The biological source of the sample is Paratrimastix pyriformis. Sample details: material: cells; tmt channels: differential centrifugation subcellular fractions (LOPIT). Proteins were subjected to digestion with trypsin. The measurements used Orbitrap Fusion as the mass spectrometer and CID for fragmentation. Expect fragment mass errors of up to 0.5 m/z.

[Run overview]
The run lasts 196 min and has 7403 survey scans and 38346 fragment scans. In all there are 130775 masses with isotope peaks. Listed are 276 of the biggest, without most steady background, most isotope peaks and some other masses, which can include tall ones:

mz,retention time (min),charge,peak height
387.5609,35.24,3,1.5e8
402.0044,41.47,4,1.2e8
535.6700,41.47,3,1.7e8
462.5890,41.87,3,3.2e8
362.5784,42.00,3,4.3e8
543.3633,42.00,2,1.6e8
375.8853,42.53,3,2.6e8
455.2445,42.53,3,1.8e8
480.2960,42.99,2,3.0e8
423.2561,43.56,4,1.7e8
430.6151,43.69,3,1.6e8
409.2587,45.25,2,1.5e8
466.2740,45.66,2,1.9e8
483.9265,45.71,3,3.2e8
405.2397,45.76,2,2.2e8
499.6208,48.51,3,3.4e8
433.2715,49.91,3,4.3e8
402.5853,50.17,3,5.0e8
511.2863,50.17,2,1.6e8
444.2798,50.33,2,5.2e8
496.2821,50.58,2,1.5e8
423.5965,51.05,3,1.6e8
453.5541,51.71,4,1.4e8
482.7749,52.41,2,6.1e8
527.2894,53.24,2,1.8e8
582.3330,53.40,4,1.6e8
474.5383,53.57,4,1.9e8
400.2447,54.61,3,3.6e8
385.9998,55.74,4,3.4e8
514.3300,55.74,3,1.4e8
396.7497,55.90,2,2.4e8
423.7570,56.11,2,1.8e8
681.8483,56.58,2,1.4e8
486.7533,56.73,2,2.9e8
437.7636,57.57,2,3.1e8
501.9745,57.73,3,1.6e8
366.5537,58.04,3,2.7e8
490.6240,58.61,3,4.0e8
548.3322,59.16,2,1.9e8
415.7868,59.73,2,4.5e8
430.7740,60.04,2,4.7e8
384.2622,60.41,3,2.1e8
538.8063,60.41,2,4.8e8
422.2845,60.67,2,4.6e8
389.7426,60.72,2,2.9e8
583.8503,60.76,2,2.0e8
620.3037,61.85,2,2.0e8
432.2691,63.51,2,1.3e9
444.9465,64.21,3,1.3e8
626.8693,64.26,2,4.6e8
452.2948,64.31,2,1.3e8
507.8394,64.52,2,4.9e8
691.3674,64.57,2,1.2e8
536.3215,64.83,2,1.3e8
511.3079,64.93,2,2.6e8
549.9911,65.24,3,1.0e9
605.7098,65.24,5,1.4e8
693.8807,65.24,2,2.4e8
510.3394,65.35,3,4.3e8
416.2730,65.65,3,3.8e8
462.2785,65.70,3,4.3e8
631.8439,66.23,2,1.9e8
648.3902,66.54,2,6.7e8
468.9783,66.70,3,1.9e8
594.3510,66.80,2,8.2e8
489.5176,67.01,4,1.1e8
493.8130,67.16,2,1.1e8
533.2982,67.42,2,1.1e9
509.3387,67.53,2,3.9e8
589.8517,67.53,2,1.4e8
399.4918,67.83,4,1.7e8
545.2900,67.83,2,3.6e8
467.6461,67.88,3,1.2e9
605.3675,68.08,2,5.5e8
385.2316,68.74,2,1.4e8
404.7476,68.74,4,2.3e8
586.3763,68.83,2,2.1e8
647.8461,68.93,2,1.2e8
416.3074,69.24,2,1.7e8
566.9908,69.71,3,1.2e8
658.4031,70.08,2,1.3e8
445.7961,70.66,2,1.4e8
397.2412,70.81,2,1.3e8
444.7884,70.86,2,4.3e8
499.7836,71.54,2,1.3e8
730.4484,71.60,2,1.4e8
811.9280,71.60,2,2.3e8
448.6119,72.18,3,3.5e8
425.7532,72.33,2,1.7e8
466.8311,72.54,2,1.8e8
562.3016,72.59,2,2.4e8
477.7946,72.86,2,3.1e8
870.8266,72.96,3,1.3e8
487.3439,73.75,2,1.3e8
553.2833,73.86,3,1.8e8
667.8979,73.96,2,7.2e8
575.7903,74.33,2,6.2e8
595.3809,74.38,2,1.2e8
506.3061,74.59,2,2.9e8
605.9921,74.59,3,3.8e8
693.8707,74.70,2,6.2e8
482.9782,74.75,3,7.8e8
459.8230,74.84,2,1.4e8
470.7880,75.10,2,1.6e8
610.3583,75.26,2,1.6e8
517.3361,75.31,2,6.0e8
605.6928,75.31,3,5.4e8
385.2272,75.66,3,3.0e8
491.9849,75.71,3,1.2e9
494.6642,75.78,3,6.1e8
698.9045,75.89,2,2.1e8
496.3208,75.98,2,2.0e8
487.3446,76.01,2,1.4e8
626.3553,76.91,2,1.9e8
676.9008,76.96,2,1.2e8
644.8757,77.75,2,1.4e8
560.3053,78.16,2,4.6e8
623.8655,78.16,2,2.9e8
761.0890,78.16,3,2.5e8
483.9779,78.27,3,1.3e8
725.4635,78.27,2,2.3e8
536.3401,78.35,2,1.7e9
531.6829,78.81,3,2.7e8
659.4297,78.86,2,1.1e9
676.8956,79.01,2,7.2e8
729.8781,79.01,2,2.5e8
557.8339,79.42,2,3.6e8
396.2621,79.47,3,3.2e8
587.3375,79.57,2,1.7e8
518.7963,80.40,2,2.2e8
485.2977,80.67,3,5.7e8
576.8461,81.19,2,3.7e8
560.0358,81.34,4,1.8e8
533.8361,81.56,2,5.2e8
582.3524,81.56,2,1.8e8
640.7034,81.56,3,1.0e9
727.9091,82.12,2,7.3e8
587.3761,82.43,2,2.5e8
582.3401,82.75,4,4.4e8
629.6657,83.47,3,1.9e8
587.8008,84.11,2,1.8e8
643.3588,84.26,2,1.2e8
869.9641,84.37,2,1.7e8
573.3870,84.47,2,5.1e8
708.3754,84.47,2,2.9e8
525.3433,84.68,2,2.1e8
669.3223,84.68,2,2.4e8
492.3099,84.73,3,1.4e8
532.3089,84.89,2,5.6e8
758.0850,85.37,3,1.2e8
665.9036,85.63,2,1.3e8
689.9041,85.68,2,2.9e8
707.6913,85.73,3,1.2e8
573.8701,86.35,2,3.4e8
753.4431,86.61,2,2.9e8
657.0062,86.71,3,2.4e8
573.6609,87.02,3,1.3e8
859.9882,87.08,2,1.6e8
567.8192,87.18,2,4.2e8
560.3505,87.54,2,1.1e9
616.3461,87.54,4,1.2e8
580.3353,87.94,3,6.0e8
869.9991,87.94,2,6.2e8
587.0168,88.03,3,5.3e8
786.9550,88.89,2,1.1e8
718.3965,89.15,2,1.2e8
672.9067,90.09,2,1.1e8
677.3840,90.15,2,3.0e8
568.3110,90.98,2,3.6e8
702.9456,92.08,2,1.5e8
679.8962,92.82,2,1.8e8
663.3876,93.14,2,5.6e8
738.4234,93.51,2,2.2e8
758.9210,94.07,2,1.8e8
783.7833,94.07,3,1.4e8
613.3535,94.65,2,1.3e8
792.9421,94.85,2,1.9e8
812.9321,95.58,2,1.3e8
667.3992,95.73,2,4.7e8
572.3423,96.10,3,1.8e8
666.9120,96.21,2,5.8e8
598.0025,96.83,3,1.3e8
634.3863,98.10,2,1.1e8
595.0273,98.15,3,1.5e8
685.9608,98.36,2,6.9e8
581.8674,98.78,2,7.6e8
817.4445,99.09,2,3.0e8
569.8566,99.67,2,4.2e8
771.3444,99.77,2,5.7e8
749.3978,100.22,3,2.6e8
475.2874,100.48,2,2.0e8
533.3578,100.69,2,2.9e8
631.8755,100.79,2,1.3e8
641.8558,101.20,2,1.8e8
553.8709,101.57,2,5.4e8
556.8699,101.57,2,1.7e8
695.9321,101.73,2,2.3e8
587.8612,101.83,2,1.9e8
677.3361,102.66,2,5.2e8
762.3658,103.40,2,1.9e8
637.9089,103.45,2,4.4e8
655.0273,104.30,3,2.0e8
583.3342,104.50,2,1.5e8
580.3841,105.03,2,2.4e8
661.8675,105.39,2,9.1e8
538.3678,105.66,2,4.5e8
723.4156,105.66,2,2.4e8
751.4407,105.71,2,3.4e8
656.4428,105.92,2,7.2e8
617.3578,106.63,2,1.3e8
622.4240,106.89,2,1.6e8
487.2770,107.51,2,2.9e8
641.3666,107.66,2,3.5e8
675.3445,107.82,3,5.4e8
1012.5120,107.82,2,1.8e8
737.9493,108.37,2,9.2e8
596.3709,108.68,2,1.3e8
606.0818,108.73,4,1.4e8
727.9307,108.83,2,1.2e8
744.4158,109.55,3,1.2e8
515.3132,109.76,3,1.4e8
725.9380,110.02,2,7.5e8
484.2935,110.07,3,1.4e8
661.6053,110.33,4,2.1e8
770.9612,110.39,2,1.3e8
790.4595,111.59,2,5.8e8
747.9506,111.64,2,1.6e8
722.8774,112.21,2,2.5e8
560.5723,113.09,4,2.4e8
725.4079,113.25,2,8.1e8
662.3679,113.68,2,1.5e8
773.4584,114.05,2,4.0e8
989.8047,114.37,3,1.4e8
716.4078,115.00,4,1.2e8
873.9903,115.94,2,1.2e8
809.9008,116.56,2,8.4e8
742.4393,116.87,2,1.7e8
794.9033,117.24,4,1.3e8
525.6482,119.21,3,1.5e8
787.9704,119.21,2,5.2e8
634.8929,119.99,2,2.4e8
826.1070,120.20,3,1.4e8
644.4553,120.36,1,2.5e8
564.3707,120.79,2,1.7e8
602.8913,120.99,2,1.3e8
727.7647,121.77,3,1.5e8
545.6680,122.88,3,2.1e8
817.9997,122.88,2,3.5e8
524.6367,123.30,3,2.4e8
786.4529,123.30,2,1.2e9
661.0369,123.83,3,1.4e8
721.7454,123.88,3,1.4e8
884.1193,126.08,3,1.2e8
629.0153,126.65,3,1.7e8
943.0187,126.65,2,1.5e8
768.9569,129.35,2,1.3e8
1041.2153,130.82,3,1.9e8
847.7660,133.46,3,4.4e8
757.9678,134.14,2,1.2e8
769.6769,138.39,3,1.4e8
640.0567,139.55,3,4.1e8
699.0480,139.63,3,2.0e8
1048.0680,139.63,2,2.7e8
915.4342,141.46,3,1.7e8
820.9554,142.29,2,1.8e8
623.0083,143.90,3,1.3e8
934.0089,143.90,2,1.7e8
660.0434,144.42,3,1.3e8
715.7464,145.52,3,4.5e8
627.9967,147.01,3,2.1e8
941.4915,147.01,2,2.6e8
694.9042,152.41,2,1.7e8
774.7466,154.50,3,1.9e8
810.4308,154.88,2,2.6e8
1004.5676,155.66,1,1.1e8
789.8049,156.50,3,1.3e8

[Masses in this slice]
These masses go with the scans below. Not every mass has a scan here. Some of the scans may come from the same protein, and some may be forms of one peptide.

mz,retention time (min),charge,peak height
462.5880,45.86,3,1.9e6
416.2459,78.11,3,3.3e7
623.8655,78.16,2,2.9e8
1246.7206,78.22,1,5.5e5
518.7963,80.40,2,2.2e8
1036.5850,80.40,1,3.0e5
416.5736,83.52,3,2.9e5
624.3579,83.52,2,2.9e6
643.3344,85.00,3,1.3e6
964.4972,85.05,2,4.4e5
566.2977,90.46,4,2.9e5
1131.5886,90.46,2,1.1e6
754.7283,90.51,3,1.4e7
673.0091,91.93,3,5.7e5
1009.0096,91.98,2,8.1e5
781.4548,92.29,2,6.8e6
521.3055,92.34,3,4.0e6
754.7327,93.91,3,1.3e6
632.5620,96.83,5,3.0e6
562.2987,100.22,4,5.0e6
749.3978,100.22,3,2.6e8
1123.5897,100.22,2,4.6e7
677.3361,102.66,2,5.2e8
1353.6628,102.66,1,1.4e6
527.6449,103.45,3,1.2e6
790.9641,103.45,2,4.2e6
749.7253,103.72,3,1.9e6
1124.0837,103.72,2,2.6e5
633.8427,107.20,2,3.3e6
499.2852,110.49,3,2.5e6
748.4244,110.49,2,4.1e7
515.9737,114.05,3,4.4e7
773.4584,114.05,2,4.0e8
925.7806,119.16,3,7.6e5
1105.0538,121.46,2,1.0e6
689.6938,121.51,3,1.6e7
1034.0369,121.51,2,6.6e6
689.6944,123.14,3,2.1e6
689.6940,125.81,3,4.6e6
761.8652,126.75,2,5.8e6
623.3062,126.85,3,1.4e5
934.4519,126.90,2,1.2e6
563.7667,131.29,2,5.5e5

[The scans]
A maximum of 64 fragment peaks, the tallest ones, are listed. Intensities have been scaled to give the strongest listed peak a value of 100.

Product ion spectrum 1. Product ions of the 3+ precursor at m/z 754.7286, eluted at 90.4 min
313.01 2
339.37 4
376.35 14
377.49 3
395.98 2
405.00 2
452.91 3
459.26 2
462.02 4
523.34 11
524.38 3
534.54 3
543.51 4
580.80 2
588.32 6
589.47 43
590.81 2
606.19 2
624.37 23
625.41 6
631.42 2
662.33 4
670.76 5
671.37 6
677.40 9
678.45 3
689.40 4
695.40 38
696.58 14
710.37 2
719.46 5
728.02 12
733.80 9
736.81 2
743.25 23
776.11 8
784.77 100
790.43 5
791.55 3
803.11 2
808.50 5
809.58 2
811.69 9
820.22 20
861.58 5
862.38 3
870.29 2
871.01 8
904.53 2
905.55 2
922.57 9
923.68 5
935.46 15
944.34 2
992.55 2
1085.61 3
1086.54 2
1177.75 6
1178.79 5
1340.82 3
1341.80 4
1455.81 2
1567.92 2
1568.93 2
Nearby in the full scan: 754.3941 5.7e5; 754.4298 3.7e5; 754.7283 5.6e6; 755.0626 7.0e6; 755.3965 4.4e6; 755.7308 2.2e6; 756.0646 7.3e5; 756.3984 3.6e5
Candidate: [TMT6plex]-SGTITTSDNAYNIATM[Oxidation]K[TMT6plex] (0.99)
Ion assignments: y1 (376.35), y2 (523.34), y3 (624.37), y4 (695.40), y5 (808.50), y6 (922.57), y6²⁺ (462.02), y7 (1085.61), y7²⁺ (543.51), b4 (588.32), b5 (689.40), b6 (790.43), b8 (992.55), b10 (1177.75), b10²⁺ (589.47), b11 (1340.82), b11²⁺ (670.76), b13²⁺ (784.77), b14²⁺ (820.22), y4-H2O (677.40), y11-NH3 (1455.81), b15-H2O²⁺ (861.58), b12²⁺ or y11-H2O²⁺ (728.02), y1 M+1 (377.49), y2 M+1 (524.38), y3 M+1 (625.41), y4 M+1 (696.58), y5 M+1 (809.58), y6 M+1 (923.68), y7 M+1 (1086.54), b10 M+1 (1178.79)

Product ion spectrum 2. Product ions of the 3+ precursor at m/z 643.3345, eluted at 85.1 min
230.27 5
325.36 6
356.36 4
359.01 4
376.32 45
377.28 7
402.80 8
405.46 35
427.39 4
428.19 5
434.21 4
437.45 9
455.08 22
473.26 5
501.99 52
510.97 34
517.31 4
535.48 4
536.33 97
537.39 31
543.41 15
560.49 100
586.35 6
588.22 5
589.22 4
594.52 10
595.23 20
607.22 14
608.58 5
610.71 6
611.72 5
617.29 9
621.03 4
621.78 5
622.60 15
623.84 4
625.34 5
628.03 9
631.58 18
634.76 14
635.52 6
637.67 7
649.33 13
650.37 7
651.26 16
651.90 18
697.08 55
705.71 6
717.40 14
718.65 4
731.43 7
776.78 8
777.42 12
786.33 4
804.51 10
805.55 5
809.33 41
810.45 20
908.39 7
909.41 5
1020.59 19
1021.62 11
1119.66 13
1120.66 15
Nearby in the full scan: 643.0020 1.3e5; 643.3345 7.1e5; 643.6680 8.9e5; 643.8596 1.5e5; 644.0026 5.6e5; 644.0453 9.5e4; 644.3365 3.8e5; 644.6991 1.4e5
Candidate: [TMT6plex]-SVTAESSEVC[Carbamidomethyl]LC[Carbamidomethyl]K[TMT6plex] (0.99)
Ion assignments: y1 (376.32), y2 (536.33), y3 (649.33), y3²⁺ (325.36), y4 (809.33), y4²⁺ (405.46), y5 (908.39), y5²⁺ (455.08), b3 (517.31), b4 (588.22), b5 (717.40), b6 (804.51), b6²⁺ (402.80), b8 (1020.59), b8²⁺ (510.97), b9 (1119.66), b9²⁺ (560.49), b11²⁺ (697.08), b12²⁺ (776.78), b7-H2O²⁺ (437.45), b8-H2O²⁺ (501.99), b10-H2O²⁺ or y3-H2O (631.58), y1 M+1 (377.28), y2 M+1 (537.39), y3 M+1 (650.37), b6 M+1 (805.55), y4 M+1 (810.45), y5 M+1 (909.41), b8 M+1 (1021.62)

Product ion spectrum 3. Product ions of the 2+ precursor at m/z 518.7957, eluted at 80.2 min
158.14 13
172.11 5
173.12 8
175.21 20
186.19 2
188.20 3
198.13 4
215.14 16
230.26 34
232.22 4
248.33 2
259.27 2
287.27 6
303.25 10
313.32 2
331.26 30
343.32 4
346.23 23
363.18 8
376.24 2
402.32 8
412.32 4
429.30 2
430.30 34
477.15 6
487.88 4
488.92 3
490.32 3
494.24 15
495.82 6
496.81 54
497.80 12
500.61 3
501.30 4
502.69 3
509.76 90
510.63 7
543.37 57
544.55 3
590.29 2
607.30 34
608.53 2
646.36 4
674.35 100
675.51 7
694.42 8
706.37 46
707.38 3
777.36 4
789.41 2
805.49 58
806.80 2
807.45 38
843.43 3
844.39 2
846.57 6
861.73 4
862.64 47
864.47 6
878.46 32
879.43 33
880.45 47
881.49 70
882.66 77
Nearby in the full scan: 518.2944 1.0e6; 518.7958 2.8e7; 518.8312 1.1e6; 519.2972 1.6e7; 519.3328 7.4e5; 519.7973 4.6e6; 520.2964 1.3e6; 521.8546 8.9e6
Candidate: [TMT6plex]-TVLMMGR (0.99)
Ion assignments: y1 (175.21), y2 (232.22), y3 (363.18), y4 (494.24), y5 (607.30), y6 (706.37), b1 (331.26), b2 (430.30), b3 (543.37), b4 (674.35), b5 (805.49), y1-NH3 (158.14), y2-NH3 (215.14), y3-NH3 (346.23), y5-NH3 (590.29), b2-H2O (412.32), a1 (303.25), a2 (402.32), parent-H2O²⁺ (509.76), b3 M+1 (544.55), b4 M+1 (675.51), y6 M+1 (707.38)

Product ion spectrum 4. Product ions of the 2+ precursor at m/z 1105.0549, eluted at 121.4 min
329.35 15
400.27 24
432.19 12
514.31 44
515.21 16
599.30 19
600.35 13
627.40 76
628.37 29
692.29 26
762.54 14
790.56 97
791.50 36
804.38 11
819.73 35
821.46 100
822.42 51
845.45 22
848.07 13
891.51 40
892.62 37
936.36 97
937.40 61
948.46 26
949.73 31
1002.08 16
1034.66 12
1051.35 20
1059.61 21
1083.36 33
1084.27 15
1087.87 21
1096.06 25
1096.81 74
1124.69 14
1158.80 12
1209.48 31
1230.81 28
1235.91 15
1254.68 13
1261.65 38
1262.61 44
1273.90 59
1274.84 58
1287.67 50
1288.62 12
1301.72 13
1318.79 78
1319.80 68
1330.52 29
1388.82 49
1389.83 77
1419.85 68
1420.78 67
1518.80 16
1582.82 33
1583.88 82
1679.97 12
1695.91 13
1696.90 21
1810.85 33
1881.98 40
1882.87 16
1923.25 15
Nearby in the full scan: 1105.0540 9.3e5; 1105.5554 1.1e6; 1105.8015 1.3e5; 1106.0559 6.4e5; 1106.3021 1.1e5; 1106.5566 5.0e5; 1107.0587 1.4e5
Candidate: no peptide assigned

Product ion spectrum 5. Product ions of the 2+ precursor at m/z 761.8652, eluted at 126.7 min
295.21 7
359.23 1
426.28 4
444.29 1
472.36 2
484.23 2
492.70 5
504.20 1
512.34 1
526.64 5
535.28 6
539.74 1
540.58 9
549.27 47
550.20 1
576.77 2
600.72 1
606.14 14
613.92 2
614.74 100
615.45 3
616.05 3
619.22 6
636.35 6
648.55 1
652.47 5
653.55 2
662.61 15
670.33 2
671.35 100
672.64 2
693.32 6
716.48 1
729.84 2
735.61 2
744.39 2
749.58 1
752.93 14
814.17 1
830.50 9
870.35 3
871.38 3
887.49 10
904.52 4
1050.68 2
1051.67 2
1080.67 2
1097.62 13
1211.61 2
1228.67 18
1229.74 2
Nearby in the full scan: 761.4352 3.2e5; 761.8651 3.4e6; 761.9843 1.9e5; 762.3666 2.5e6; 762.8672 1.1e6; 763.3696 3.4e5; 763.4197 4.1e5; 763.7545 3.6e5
Candidate: [TMT6plex]-NC[Carbamidomethyl]DPNGPLMLY (0.99)
Ion assignments: y2 (295.21), y3 (426.28), y5 (636.35), y6 (693.32), y8 (904.52), b3 (619.22), b5 (830.50), b6 (887.49), b8 (1097.62), b9 (1228.67), b6-NH3 (870.35), b8-NH3 (1080.67), b9-NH3 (1211.61), parent-H2O²⁺ (752.93), b9 M+1 (1229.74)

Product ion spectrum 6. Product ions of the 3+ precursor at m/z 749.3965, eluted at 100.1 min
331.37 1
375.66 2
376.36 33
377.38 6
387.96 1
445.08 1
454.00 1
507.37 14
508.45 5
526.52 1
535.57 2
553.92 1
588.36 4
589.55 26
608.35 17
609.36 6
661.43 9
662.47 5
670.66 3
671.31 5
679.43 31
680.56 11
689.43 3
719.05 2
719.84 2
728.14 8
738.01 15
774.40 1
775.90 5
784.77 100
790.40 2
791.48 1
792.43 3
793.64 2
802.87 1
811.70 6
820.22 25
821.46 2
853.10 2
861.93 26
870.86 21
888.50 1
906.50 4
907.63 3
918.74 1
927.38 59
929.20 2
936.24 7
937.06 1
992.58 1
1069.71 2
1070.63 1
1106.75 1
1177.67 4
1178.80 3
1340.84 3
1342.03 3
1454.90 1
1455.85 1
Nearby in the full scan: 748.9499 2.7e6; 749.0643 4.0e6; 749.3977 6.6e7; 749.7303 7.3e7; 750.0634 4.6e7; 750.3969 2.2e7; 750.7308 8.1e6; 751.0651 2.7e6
Relative to scan 1, the neutral mass is about 16.00 Da lighter. The peaks in common include that scan's b6, b8, b10, b10²⁺, b11, b13²⁺, b14²⁺ and y1. Moved by the same mass: scan 1's y2 to 507.37, y3 to 608.35, y4 to 679.43, y5 to 792.43, y6 to 906.50.
Candidate: [TMT6plex]-SGTITTSDNAYNIATMK[TMT6plex] (0.99)
Ion assignments: y1 (376.36), y2 (507.37), y3 (608.35), y4 (679.43), y5 (792.43), y6 (906.50), y7 (1069.71), b4 (588.36), b5 (689.43), b6 (790.40), b8 (992.58), b10 (1177.67), b10²⁺ (589.55), b11 (1340.84), b12²⁺ (728.14), b13²⁺ (784.77), b14²⁺ (820.22), b15²⁺ (870.86), b16²⁺ (936.24), y4-H2O or a5 (661.43), b15-H2O²⁺ or b15-NH3²⁺ (861.93), y1 M+1 (377.38), y2 M+1 (508.45), y3 M+1 (609.36), y4 M+1 (680.56), b6 M+1 (791.48), y6 M+1 (907.63), y7 M+1 (1070.63), b10 M+1 (1178.80)

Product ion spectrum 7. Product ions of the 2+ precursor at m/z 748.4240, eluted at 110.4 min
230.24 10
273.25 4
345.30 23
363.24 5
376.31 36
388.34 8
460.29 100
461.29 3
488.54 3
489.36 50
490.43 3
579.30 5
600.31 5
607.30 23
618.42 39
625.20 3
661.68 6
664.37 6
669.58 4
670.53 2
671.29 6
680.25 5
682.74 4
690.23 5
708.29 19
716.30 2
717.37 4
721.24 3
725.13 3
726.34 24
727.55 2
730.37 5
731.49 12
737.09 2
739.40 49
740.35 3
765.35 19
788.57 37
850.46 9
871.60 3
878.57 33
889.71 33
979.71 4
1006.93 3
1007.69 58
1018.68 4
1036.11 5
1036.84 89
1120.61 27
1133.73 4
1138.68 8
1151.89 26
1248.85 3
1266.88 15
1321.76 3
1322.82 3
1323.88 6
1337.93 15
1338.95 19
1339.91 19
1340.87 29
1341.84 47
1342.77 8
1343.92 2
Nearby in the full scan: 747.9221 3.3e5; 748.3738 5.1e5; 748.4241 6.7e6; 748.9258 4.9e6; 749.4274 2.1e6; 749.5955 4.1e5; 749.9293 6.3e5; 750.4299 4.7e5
Candidate: [TMT6plex]-DDFTGIELK[TMT6plex] (0.99)
Ion assignments: y1 (376.31), y2 (489.36), y3 (618.42), y4 (731.49), y5 (788.57), y6 (889.71), y7 (1036.84), y8 (1151.89), b1 (345.30), b2 (460.29), b3 (607.30), b4 (708.29), b5 (765.35), b6 (878.57), b7 (1007.69), b8 (1120.61), y3-H2O (600.31), y6-H2O (871.60), y7-H2O (1018.68), y8-H2O (1133.73), b4-H2O (690.23), a3 (579.30), a6 (850.46), parent-H2O²⁺ (739.40), b2 M+1 (461.29), y2 M+1 (490.43)

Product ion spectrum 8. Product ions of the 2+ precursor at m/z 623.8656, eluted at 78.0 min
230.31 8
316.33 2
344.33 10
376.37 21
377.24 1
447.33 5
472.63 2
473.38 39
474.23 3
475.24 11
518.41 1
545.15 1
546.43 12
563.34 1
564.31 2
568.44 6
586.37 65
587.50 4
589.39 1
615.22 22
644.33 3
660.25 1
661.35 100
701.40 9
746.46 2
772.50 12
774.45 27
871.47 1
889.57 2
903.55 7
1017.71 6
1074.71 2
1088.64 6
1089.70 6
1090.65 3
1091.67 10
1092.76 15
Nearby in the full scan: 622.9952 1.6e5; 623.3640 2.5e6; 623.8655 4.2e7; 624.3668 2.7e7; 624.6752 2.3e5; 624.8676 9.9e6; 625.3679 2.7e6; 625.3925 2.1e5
Candidate: [TMT6plex]-NMADLPK[TMT6plex] (0.99)
Ion assignments: y1 (376.37), y2 (473.38), y3 (586.37), y4 (701.40), y5 (772.50), y6 (903.55), b1 (344.33), b2 (475.24), b3 (546.43), b4 (661.35), b5 (774.45), b6 (871.47), y3-H2O (568.44), b4-NH3 (644.33), a1 (316.33), a2 (447.33), parent-H2O²⁺ (615.22), y1 M+1 (377.24), y2 M+1 (474.23), y3 M+1 (587.50)

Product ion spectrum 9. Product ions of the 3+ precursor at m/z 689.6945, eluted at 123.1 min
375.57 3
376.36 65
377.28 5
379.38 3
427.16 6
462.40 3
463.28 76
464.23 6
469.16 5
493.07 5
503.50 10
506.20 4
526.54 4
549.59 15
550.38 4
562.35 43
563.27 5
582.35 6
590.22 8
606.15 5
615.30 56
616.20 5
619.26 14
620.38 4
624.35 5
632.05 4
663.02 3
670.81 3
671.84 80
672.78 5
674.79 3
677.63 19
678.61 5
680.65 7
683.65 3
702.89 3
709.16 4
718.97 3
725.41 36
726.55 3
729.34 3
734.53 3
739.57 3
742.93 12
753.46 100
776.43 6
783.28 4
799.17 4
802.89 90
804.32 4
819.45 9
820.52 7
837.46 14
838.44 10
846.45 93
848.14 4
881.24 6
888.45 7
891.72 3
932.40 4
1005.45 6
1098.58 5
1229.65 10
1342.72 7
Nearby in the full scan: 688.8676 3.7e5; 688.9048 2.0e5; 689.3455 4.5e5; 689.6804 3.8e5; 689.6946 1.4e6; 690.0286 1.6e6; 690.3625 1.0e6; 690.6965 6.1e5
Candidate: [TMT6plex]-NC[Carbamidomethyl]DPN[Deamidated]GPLMLYVSK[TMT6plex] (0.80) or [TMT6plex]-N[Deamidated]C[Carbamidomethyl]DPNGPLMLYVSK[TMT6plex] (0.15)
The fragments leave the site open.
Ion assignments under the best match: y1 (376.36), y2 (463.28), y3 (562.35), y4 (725.41), b3 (619.26), b6 (888.45), b8 (1098.58), b8²⁺ (549.59), b9 (1229.65), b9²⁺ (615.30), b10 (1342.72), b10²⁺ (671.84), b11²⁺ (753.46), b12²⁺ (802.89), b13²⁺ (846.45), b13-H2O²⁺ (837.46), y1 M+1 (377.28), y2 M+1 (464.23), y3 M+1 (563.27), b3 M+1 (620.38), y4 M+1 (726.55)

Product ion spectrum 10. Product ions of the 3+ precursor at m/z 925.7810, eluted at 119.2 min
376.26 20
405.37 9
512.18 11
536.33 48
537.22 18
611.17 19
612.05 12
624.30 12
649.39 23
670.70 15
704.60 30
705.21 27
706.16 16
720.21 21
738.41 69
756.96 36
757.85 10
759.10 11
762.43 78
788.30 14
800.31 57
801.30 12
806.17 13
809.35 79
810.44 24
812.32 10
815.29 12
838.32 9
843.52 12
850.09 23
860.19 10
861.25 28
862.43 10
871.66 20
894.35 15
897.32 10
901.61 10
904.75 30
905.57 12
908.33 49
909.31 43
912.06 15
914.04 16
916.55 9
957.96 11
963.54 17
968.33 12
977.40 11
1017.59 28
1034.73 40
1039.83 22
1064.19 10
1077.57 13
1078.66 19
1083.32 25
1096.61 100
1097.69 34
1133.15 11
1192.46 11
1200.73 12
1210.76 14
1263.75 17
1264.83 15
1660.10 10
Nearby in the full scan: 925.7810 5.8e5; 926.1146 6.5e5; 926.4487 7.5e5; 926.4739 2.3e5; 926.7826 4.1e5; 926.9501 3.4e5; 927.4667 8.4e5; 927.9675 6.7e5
Compared with scan 2, the neutral mass is about 847.34 Da heavier. The peaks in common include scan 2's y1, y2, y3, y4, y4²⁺ and y5. Shifted by that mass, divided by the ion's charge: scan 2's b12²⁺ to 1200.73 (b22²⁺ here).
Candidate: ISDPVVSYSESVTAESSEVC[Carbamidomethyl]LC[Carbamidomethyl]K[TMT6plex] (0.99)
Ion assignments: y1 (376.26), y2 (536.33), y3 (649.39), y4 (809.35), y4²⁺ (405.37), y5 (908.33), y11²⁺ (756.96), y12²⁺ (806.17), y13²⁺ (850.09), y15²⁺ (957.96), y16²⁺ (1039.83), y17²⁺ (1083.32), b5 (512.18), b6 (611.17), b10 (1077.57), b12 (1263.75), b20²⁺ (1064.19), b22²⁺ (1200.73), y2 M+1 (537.22), y4 M+1 (810.44), b12 M+1 (1264.83)

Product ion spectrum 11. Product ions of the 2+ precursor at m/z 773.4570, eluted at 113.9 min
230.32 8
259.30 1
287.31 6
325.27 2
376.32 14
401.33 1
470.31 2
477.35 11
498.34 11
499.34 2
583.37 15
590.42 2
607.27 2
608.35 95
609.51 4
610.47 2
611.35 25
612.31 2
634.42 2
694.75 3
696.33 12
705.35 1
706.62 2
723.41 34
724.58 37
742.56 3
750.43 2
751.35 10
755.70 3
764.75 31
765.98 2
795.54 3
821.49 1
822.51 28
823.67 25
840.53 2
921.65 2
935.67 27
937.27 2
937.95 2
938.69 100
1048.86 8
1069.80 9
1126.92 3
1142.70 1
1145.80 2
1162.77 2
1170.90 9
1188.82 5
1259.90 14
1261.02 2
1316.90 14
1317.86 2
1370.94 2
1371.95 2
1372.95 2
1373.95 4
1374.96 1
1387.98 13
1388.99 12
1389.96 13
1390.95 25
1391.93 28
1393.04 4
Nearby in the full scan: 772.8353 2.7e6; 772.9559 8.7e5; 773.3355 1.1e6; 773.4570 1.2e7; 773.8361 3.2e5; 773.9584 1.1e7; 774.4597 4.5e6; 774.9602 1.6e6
Candidate: [TMT6plex]-GPNLLVDMTK[TMT6plex] (0.99)
Ion assignments: y1 (376.32), y2 (477.35), y3 (608.35), y4 (723.41), y5 (822.51), y6 (935.67), y7 (1048.86), y8 (1162.77), y9 (1259.90), b1 (287.31), b3 (498.34), b4 (611.35), b5 (724.58), b7 (938.69), b8 (1069.80), b9 (1170.90), y3-H2O (590.42), b5-H2O (706.62), b7-NH3 (921.65), a4 (583.37), a6 (795.54), parent-H2O²⁺ (764.75), b3 M+1 (499.34), y3 M+1 (609.51), b4 M+1 (612.31), y9 M+1 (1261.02)

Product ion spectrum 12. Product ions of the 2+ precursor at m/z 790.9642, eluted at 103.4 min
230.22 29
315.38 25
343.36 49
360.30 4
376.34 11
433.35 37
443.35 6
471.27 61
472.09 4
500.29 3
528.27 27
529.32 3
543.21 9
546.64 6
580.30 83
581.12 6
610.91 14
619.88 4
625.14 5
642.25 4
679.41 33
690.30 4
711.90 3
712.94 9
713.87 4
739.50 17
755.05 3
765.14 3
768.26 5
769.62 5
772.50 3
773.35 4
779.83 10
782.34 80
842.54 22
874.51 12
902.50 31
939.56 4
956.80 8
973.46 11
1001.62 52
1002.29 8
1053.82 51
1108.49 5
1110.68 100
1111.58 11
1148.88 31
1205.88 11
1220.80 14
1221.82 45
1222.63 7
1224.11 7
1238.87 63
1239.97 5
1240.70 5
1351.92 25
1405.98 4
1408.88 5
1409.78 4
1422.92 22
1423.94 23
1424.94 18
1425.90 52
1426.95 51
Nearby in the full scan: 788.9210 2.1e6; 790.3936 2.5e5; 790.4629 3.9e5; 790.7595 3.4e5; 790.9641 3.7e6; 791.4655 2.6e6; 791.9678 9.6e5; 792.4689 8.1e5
Candidate: [TMT6plex]-IQGPNYVFGK[TMT6plex] (0.99)
Ion assignments: y1 (376.34), y2 (433.35), y3 (580.30), y4 (679.41), y5 (842.54), y7 (1053.82), y8 (1110.68), y9 (1238.87), y9²⁺ (619.88), b1 (343.36), b2 (471.27), b3 (528.27), b5 (739.50), b6 (902.50), b7 (1001.62), b8 (1148.88), b9 (1205.88), y6-NH3 (939.56), y9-H2O (1220.80), a1 (315.38), a2 (443.35), a3 (500.29), a6 (874.51), parent-H2O²⁺ (782.34), b2 M+1 (472.09), b3 M+1 (529.32), y3 M+1 (581.12), y8 M+1 (1111.58), y9 M+1 (1239.97)

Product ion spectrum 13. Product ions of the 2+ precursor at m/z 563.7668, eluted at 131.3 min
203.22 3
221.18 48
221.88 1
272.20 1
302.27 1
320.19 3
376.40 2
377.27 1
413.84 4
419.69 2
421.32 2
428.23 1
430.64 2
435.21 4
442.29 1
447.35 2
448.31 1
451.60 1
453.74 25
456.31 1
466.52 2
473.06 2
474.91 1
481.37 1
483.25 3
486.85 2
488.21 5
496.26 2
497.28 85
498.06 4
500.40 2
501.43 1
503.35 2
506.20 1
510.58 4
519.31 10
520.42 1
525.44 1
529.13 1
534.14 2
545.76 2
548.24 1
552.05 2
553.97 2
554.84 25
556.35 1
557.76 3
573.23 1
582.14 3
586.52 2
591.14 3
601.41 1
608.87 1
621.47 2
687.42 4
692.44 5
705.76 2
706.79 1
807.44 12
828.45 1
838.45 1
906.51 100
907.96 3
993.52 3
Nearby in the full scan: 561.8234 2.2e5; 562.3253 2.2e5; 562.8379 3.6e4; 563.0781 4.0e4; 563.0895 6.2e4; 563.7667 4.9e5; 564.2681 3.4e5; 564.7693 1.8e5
Candidate: [TMT6plex]-FEWDVSD (0.99)
Ion assignments: y2 (221.18), y3 (320.19), y4 (435.21), b3 (692.44), b4 (807.44), b5 (906.51), b6 (993.52), y2-H2O (203.22), b2-H2O (488.21), parent-H2O²⁺ (554.84)

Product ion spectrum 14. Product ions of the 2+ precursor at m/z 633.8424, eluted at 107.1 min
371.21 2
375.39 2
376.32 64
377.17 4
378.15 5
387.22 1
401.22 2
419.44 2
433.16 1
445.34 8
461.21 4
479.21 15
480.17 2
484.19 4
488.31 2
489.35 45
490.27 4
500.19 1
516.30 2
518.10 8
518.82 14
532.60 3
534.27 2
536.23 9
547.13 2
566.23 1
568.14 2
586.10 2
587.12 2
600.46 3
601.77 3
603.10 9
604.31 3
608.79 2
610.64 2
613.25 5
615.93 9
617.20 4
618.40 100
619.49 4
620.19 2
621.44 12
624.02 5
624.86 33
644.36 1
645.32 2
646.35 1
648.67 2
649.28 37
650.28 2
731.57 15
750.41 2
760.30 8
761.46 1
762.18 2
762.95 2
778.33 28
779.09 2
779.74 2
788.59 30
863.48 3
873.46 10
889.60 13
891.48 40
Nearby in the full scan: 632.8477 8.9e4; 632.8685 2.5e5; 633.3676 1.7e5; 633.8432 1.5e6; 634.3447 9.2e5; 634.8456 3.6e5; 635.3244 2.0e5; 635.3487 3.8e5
Against scan 7, this peptide measures about 229.16 Da lighter. The peaks in common include that scan's y1, y2, y3, y4, y5 and y6. Moved by the same mass: scan 7's b3 to 378.15, b4 to 479.21, b5 to 536.23, b6 to 649.28, b7 to 778.33.
Candidate: DDFTGIELK[TMT6plex] (0.99)
Ion assignments: y1 (376.32), y2 (489.35), y3 (618.40), y4 (731.57), y5 (788.59), y6 (889.60), y6²⁺ (445.34), y7²⁺ (518.82), b3 (378.15), b4 (479.21), b5 (536.23), b6 (649.28), b7 (778.33), b8 (891.48), y3-H2O (600.46), b4-H2O (461.21), b7-H2O (760.30), b8-H2O (873.46), a8 (863.48), parent-H2O²⁺ (624.86), y1 M+1 (377.17), b4 M+1 (480.17), y2 M+1 (490.27), y3 M+1 (619.49), b6 M+1 (650.28), b7-H2O M+1 (761.46)

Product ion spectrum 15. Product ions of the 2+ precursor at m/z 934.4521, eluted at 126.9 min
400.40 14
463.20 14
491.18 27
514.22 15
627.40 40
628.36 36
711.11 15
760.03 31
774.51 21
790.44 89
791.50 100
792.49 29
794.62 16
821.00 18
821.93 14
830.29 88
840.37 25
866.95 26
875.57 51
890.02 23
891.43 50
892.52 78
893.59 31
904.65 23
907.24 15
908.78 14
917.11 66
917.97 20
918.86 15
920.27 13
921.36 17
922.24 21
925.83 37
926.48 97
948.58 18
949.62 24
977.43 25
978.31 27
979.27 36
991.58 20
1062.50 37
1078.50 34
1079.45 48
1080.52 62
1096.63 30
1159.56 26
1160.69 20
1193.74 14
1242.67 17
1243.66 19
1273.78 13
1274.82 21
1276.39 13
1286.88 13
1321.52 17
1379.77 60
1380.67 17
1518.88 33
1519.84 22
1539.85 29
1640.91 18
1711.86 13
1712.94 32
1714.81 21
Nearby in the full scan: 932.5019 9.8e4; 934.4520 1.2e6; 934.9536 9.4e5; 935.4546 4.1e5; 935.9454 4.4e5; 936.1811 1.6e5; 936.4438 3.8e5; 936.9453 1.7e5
Candidate: [TMT6plex]-VANLYTGPLDDEC[Carbamidomethyl]AT (0.90)
Ion assignments: y8 (920.27), y9 (977.43), y10 (1078.50), y14 (1539.85), b2 (400.40), b3 (514.22), b4 (627.40), b5 (790.44), b6 (891.43), b7 (948.58), b10 (1273.78), parent-H2O²⁺ (925.83)

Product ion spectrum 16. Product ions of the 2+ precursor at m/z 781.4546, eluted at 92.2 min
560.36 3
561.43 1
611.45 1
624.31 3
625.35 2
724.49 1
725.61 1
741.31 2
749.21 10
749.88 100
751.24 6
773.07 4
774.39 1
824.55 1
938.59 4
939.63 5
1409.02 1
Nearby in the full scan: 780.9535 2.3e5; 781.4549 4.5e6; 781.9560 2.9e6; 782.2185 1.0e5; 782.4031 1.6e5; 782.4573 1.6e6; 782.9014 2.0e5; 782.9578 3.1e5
Compared with scan 11, the neutral mass is about 16.00 Da heavier. Shared peaks include that scan's b4, b5 and b7. Shifted by that mass: scan 11's y3 to 624.31.
Candidate: [TMT6plex]-GPNLLVDM[Oxidation]TK[TMT6plex] (0.90)
Ion assignments: y3 (624.31), b4 (611.45), b5 (724.49), b7 (938.59)

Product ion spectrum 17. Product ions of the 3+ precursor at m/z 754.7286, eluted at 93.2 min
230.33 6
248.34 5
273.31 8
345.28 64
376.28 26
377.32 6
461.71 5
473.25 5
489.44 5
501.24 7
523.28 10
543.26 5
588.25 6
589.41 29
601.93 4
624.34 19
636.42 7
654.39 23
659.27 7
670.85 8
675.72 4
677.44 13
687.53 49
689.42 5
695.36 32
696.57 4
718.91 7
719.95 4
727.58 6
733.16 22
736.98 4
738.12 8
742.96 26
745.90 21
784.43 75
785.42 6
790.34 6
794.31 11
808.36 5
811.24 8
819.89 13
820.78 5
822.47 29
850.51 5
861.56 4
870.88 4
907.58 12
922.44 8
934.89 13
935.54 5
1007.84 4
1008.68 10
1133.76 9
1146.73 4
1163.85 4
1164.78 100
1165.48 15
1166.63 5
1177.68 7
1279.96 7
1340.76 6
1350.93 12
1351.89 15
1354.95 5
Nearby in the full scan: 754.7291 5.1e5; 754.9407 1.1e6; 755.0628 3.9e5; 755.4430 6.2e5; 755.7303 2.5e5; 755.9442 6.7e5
The same precursor as scan 1, but 3 min later. Shared peaks include scan 1's y1, y2, y3, y4, y5, y6, y6²⁺ and y7²⁺.
Candidate: [TMT6plex]-SGTITTSDNAYNIATM[Oxidation]K[TMT6plex] (0.90)
Ion assignments: y1 (376.28), y2 (523.28), y3 (624.34), y4 (695.36), y5 (808.36), y6 (922.44), y6²⁺ (461.71), y7²⁺ (543.26), y11²⁺ (736.98), b4 (588.25), b5 (689.42), b5²⁺ (345.28), b6 (790.34), b10 (1177.68), b10²⁺ (589.41), b11 (1340.76), b11²⁺ (670.85), b13²⁺ (784.43), b14²⁺ (819.89), y4-H2O (677.44), b12-H2O²⁺ (718.91), b15-H2O²⁺ (861.56), b16-H2O²⁺ (934.89), y1 M+1 (377.32)

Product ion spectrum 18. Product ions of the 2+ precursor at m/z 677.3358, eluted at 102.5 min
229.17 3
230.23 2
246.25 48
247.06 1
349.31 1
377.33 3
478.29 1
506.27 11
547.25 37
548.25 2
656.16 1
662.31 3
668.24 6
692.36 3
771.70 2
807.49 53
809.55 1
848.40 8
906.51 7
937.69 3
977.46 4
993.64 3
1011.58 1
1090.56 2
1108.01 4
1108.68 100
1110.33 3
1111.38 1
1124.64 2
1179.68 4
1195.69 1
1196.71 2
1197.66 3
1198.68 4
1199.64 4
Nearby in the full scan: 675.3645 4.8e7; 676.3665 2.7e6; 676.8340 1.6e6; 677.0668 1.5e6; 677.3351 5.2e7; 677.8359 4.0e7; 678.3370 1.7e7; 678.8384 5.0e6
Compared with scan 13, this peptide measures about 227.14 Da heavier. Recurring here: scan 13's b3, b4, b5 and b6. Shifted by that mass: that scan's y3 to 547.25 (y5 here), y4 to 662.31 (y6 here).
Candidate: [TMT6plex]-FEWDVSDAR (0.99)
Ion assignments: y2 (246.25), y5 (547.25), y6 (662.31), y7 (848.40), y8 (977.46), b1 (377.33), b2 (506.27), b3 (692.36), b4 (807.49), b5 (906.51), b6 (993.64), b7 (1108.68), b8 (1179.68), y2-NH3 (229.17), b7-H2O (1090.56), a1 (349.31), parent-H2O²⁺ (668.24), y5 M+1 (548.25)

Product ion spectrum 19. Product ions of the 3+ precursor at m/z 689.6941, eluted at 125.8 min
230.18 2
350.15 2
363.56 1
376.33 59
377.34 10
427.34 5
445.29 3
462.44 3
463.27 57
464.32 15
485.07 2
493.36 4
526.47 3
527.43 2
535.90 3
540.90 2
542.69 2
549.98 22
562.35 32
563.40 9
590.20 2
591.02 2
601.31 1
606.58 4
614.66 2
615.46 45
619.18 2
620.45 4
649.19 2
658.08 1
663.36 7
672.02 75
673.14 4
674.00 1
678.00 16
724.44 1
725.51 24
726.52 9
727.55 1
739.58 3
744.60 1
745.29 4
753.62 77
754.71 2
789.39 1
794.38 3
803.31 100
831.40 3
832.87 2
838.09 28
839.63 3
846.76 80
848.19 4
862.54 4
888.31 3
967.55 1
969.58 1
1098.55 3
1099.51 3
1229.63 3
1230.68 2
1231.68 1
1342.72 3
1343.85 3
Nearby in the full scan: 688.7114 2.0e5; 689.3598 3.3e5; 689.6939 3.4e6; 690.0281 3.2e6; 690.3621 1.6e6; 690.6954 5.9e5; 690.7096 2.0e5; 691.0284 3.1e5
Candidate: [TMT6plex]-NC[Carbamidomethyl]DPN[Deamidated]GPLMLYVSK[TMT6plex] (0.60) or [TMT6plex]-N[Deamidated]C[Carbamidomethyl]DPNGPLMLYVSK[TMT6plex] (0.30)
The fragments leave the site open.
Ion assignments under the best match: y1 (376.33), y2 (463.27), y3 (562.35), y4 (725.51), y8²⁺ (590.20), y13²⁺ (862.54), b5 (831.40), b6 (888.31), b7²⁺ (493.36), b8 (1098.55), b8²⁺ (549.98), b9 (1229.63), b9²⁺ (615.46), b10 (1342.72), b10²⁺ (672.02), b11²⁺ (753.62), b12²⁺ (803.31), b13²⁺ (846.76), y2-H2O (445.29), y1 M+1 (377.34), y2 M+1 (464.32), y3 M+1 (563.40), y4 M+1 (726.52), b9 M+1 (1230.68)

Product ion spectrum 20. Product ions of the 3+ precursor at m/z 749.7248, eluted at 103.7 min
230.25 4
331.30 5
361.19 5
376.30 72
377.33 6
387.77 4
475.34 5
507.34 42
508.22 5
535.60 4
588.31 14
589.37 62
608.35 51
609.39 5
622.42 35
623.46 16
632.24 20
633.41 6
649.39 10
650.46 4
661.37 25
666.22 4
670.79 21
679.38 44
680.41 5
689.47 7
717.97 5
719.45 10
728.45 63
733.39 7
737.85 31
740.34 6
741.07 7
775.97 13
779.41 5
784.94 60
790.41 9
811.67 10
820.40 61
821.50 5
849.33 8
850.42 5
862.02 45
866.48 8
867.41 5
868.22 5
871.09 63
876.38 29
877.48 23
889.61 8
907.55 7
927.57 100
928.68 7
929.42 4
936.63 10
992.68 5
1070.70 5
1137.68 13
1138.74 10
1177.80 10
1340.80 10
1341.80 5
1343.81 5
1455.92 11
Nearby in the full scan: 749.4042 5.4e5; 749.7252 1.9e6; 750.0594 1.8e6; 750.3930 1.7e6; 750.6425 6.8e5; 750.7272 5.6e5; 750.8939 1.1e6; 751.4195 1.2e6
Against scan 6, this peptide measures about 0.98 Da heavier. The peaks in common include that scan's b13²⁺, b14²⁺, b15²⁺, b16²⁺, y1, y2, y3 and y4.
Candidate: [TMT6plex]-SGTITTSDNAYN[Deamidated]IATMK[TMT6plex] (0.99)
Ion assignments: y1 (376.30), y2 (507.34), y3 (608.35), y4 (679.38), y6 (907.55), y7 (1070.70), b3 (475.34), b4 (588.31), b5 (689.47), b6 (790.41), b10²⁺ (589.37), b11 (1340.80), b11²⁺ (670.79), b12²⁺ (728.45), b13²⁺ (784.94), b14²⁺ (820.40), b15²⁺ (871.09), b16²⁺ (936.63), b12-H2O²⁺ (719.45), b13-H2O²⁺ (775.97), b14-H2O²⁺ (811.67), b15-H2O²⁺ (862.02), b16-H2O²⁺ (927.57), y4-H2O or a5 (661.37), y1 M+1 (377.33), y2 M+1 (508.22), y3 M+1 (609.39), y4 M+1 (680.41), b11 M+1 (1341.80)

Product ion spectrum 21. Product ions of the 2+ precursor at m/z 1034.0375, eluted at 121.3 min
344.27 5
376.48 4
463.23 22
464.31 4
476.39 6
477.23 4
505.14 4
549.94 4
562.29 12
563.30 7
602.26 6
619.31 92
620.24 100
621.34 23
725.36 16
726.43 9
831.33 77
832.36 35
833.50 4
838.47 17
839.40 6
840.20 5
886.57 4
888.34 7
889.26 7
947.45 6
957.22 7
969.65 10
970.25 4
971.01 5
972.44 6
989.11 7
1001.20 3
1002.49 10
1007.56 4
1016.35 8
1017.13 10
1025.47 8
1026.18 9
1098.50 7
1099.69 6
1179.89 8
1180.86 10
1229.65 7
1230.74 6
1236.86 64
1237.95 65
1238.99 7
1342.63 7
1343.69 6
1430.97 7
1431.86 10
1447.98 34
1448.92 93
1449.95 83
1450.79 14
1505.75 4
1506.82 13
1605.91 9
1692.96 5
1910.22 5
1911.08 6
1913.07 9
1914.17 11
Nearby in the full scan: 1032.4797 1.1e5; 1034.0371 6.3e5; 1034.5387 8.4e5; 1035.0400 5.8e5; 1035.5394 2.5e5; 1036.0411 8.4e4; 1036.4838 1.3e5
Candidate: [TMT6plex]-NC[Carbamidomethyl]DPN[Deamidated]GPLMLYVSK[TMT6plex] (0.98)
Ion assignments: y1 (376.48), y2 (463.23), y3 (562.29), y4 (725.36), y5 (838.47), y6 (969.65), y8 (1179.89), y9 (1236.86), y11 (1448.92), b1 (344.27), b3 (619.31), b5 (831.33), b6 (888.34), b8 (1098.50), b9 (1229.65), b10 (1342.63), b11 (1505.75), y11-H2O (1430.97), y11-NH3 (1431.86), b3-NH3 (602.26), a2 (476.39), y2 M+1 (464.31), y4 M+1 (726.43), b5 M+1 (832.36), y5 M+1 (839.40), b8 M+1 (1099.69), b9 M+1 (1230.74), b10 M+1 (1343.69), y11 M+1 (1449.95)

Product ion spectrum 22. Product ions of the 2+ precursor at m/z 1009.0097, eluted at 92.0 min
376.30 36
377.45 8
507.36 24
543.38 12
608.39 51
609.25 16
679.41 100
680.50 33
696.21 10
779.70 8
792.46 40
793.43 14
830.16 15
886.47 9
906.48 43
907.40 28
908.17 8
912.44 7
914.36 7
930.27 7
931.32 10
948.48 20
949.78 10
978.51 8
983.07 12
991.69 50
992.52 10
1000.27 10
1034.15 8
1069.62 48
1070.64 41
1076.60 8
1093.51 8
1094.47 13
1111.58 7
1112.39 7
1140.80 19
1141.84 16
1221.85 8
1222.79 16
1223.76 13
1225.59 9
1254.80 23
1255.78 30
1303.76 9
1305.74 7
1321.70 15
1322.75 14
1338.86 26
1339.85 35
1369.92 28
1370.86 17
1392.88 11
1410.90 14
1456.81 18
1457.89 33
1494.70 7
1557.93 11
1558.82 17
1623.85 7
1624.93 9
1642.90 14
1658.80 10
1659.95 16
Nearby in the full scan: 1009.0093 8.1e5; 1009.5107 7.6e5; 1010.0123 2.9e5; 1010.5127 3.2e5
Compared with scan 6, this peptide measures about 229.16 Da lighter. Recurring here: that scan's y1, y2, y3, y4, y5, y6 and y7. Shifted by that mass: that scan's b10 to 948.48, b11 to 1111.58.
Candidate: SGTITTSDNAYNIATMK[TMT6plex] (0.99)
Ion assignments: y1 (376.30), y2 (507.36), y3 (608.39), y4 (679.41), y5 (792.46), y6 (906.48), y7 (1069.62), y8 (1140.80), y9 (1254.80), y11 (1456.81), y12 (1557.93), y12²⁺ (779.70), y13 (1658.80), y13²⁺ (830.16), y14²⁺ (886.47), b10 (948.48), b11 (1111.58), b12 (1225.59), b6-H2O (543.38), b11-H2O (1093.51), b11-NH3 (1094.47), b13-NH3 (1321.70), b16-H2O (1623.85), parent-H2O²⁺ (1000.27), y1 M+1 (377.45), y3 M+1 (609.25), y4 M+1 (680.50), y5 M+1 (793.43), y6 M+1 (907.40), y7 M+1 (1070.64), y8 M+1 (1141.84), b13-NH3 M+1 (1322.75)

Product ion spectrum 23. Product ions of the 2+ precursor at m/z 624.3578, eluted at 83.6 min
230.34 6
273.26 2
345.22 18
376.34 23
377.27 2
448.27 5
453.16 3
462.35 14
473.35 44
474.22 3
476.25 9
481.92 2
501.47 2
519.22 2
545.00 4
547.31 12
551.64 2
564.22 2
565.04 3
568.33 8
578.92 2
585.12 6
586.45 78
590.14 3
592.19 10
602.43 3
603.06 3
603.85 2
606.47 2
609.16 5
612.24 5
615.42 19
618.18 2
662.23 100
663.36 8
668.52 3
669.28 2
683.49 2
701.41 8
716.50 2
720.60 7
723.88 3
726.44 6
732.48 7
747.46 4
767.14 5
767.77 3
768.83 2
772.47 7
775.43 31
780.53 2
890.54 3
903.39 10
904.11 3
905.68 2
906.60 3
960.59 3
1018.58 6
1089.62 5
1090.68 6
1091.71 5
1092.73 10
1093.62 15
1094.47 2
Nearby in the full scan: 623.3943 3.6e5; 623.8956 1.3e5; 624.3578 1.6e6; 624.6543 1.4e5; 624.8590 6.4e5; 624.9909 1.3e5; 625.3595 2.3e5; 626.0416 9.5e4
Compared with scan 8, the neutral mass is about 0.98 Da heavier. Shared peaks include that scan's y1, y2, y3, y4, y5 and y6.
Candidate: [TMT6plex]-N[Deamidated]MADLPK[TMT6plex] (0.99)
Ion assignments: y1 (376.34), y2 (473.35), y3 (586.45), y4 (701.41), y5 (772.47), y6 (903.39), b1 (345.22), b2 (476.25), b3 (547.31), b4 (662.23), b5 (775.43), y4-H2O (683.49), a2 (448.27), a3 (519.22), a5 (747.46), parent-H2O²⁺ (615.42), y1 M+1 (377.27), y2 M+1 (474.22), b4 M+1 (663.36)

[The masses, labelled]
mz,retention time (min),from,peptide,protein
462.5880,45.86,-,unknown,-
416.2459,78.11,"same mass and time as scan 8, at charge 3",[TMT6plex]-NMADLPK[TMT6plex],Elongation factor 2 (A0ABQ8UCI6)
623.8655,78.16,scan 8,[TMT6plex]-NMADLPK[TMT6plex],Elongation factor 2 (A0ABQ8UCI6)
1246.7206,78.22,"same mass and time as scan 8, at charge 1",[TMT6plex]-NMADLPK[TMT6plex],Elongation factor 2 (A0ABQ8UCI6)
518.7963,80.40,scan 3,[TMT6plex]-TVLMMGR,Elongation factor 2 (A0ABQ8UCI6)
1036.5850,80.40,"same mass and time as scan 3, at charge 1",[TMT6plex]-TVLMMGR,Elongation factor 2 (A0ABQ8UCI6)
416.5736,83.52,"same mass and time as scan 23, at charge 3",[TMT6plex]-N[Deamidated]MADLPK[TMT6plex],Elongation factor 2 (A0ABQ8UCI6)
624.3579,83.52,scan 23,[TMT6plex]-N[Deamidated]MADLPK[TMT6plex],Elongation factor 2 (A0ABQ8UCI6)
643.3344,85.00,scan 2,[TMT6plex]-SVTAESSEVC[Carbamidomethyl]LC[Carbamidomethyl]K[TMT6plex],Elongation factor 2 (A0ABQ8UCI6)
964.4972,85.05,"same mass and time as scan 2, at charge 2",[TMT6plex]-SVTAESSEVC[Carbamidomethyl]LC[Carbamidomethyl]K[TMT6plex],Elongation factor 2 (A0ABQ8UCI6)
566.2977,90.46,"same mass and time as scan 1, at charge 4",[TMT6plex]-SGTITTSDNAYNIATM[Oxidation]K[TMT6plex],Elongation factor 2 (A0ABQ8UCI6)
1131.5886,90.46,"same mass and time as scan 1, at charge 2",[TMT6plex]-SGTITTSDNAYNIATM[Oxidation]K[TMT6plex],Elongation factor 2 (A0ABQ8UCI6)
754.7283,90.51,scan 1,[TMT6plex]-SGTITTSDNAYNIATM[Oxidation]K[TMT6plex],Elongation factor 2 (A0ABQ8UCI6)
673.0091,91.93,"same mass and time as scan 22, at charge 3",SGTITTSDNAYNIATMK[TMT6plex],Elongation factor 2 (A0ABQ8UCI6)
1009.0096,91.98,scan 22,SGTITTSDNAYNIATMK[TMT6plex],Elongation factor 2 (A0ABQ8UCI6)
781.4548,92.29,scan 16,[TMT6plex]-GPNLLVDM[Oxidation]TK[TMT6plex],Elongation factor 2 (A0ABQ8UCI6)
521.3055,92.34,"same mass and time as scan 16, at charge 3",[TMT6plex]-GPNLLVDM[Oxidation]TK[TMT6plex],Elongation factor 2 (A0ABQ8UCI6)
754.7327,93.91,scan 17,[TMT6plex]-SGTITTSDNAYNIATM[Oxidation]K[TMT6plex],Elongation factor 2 (A0ABQ8UCI6)
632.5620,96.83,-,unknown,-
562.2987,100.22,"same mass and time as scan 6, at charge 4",[TMT6plex]-SGTITTSDNAYNIATMK[TMT6plex],Elongation factor 2 (A0ABQ8UCI6)
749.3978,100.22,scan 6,[TMT6plex]-SGTITTSDNAYNIATMK[TMT6plex],Elongation factor 2 (A0ABQ8UCI6)
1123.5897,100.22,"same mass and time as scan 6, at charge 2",[TMT6plex]-SGTITTSDNAYNIATMK[TMT6plex],Elongation factor 2 (A0ABQ8UCI6)
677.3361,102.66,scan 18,[TMT6plex]-FEWDVSDAR,Elongation factor 2 (A0ABQ8UCI6)
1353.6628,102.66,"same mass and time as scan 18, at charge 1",[TMT6plex]-FEWDVSDAR,Elongation factor 2 (A0ABQ8UCI6)
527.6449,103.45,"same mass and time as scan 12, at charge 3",[TMT6plex]-IQGPNYVFGK[TMT6plex],Elongation factor 2 (A0ABQ8UCI6)
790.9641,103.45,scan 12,[TMT6plex]-IQGPNYVFGK[TMT6plex],Elongation factor 2 (A0ABQ8UCI6)
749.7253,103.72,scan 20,[TMT6plex]-SGTITTSDNAYN[Deamidated]IATMK[TMT6plex],Elongation factor 2 (A0ABQ8UCI6)
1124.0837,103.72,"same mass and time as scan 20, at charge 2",[TMT6plex]-SGTITTSDNAYN[Deamidated]IATMK[TMT6plex],Elongation factor 2 (A0ABQ8UCI6)
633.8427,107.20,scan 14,DDFTGIELK[TMT6plex],Elongation factor 2 (A0ABQ8UCI6)
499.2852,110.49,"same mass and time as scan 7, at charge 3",[TMT6plex]-DDFTGIELK[TMT6plex],Elongation factor 2 (A0ABQ8UCI6)
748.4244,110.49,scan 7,[TMT6plex]-DDFTGIELK[TMT6plex],Elongation factor 2 (A0ABQ8UCI6)
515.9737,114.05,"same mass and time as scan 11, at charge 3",[TMT6plex]-GPNLLVDMTK[TMT6plex],Elongation factor 2 (A0ABQ8UCI6)
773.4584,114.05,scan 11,[TMT6plex]-GPNLLVDMTK[TMT6plex],Elongation factor 2 (A0ABQ8UCI6)
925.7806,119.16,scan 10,ISDPVVSYSESVTAESSEVC[Carbamidomethyl]LC[Carbamidomethyl]K[TMT6plex],Elongation factor 2 (A0ABQ8UCI6)
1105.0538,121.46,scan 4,unknown,-
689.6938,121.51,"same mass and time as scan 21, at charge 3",[TMT6plex]-NC[Carbamidomethyl]DPN[Deamidated]GPLMLYVSK[TMT6plex],Elongation factor 2 (A0ABQ8UCI6)
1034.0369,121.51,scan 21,[TMT6plex]-NC[Carbamidomethyl]DPN[Deamidated]GPLMLYVSK[TMT6plex],Elongation factor 2 (A0ABQ8UCI6)
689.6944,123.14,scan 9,[TMT6plex]-NC[Carbamidomethyl]DPN[Deamidated]GPLMLYVSK[TMT6plex] (site uncertain),Elongation factor 2 (A0ABQ8UCI6)
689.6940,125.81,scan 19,[TMT6plex]-NC[Carbamidomethyl]DPN[Deamidated]GPLMLYVSK[TMT6plex] (site uncertain),Elongation factor 2 (A0ABQ8UCI6)
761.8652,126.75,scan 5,[TMT6plex]-NC[Carbamidomethyl]DPNGPLMLY,Elongation factor 2 (A0ABQ8UCI6)
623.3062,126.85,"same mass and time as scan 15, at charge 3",[TMT6plex]-VANLYTGPLDDEC[Carbamidomethyl]AT,Elongation factor 2 (A0ABQ8UCI6)
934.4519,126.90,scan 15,[TMT6plex]-VANLYTGPLDDEC[Carbamidomethyl]AT,Elongation factor 2 (A0ABQ8UCI6)
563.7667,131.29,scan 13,[TMT6plex]-FEWDVSD,Elongation factor 2 (A0ABQ8UCI6)

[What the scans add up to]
- Scans 1, 2, 3, 5, 6, 7, 8, 9, 10, 11, 12, 13, 14, 15, 16, 17, 18, 19, 20, 21, 22 and 23: 13 peptides of Elongation factor 2 (PAPYR_8680, A0ABQ8UCI6). These scans cover residues 414-428, 432-445, 473-482, 494-500, 526-542, 557-563, 607-638, 683-691 and 702-711 of its 902 residues.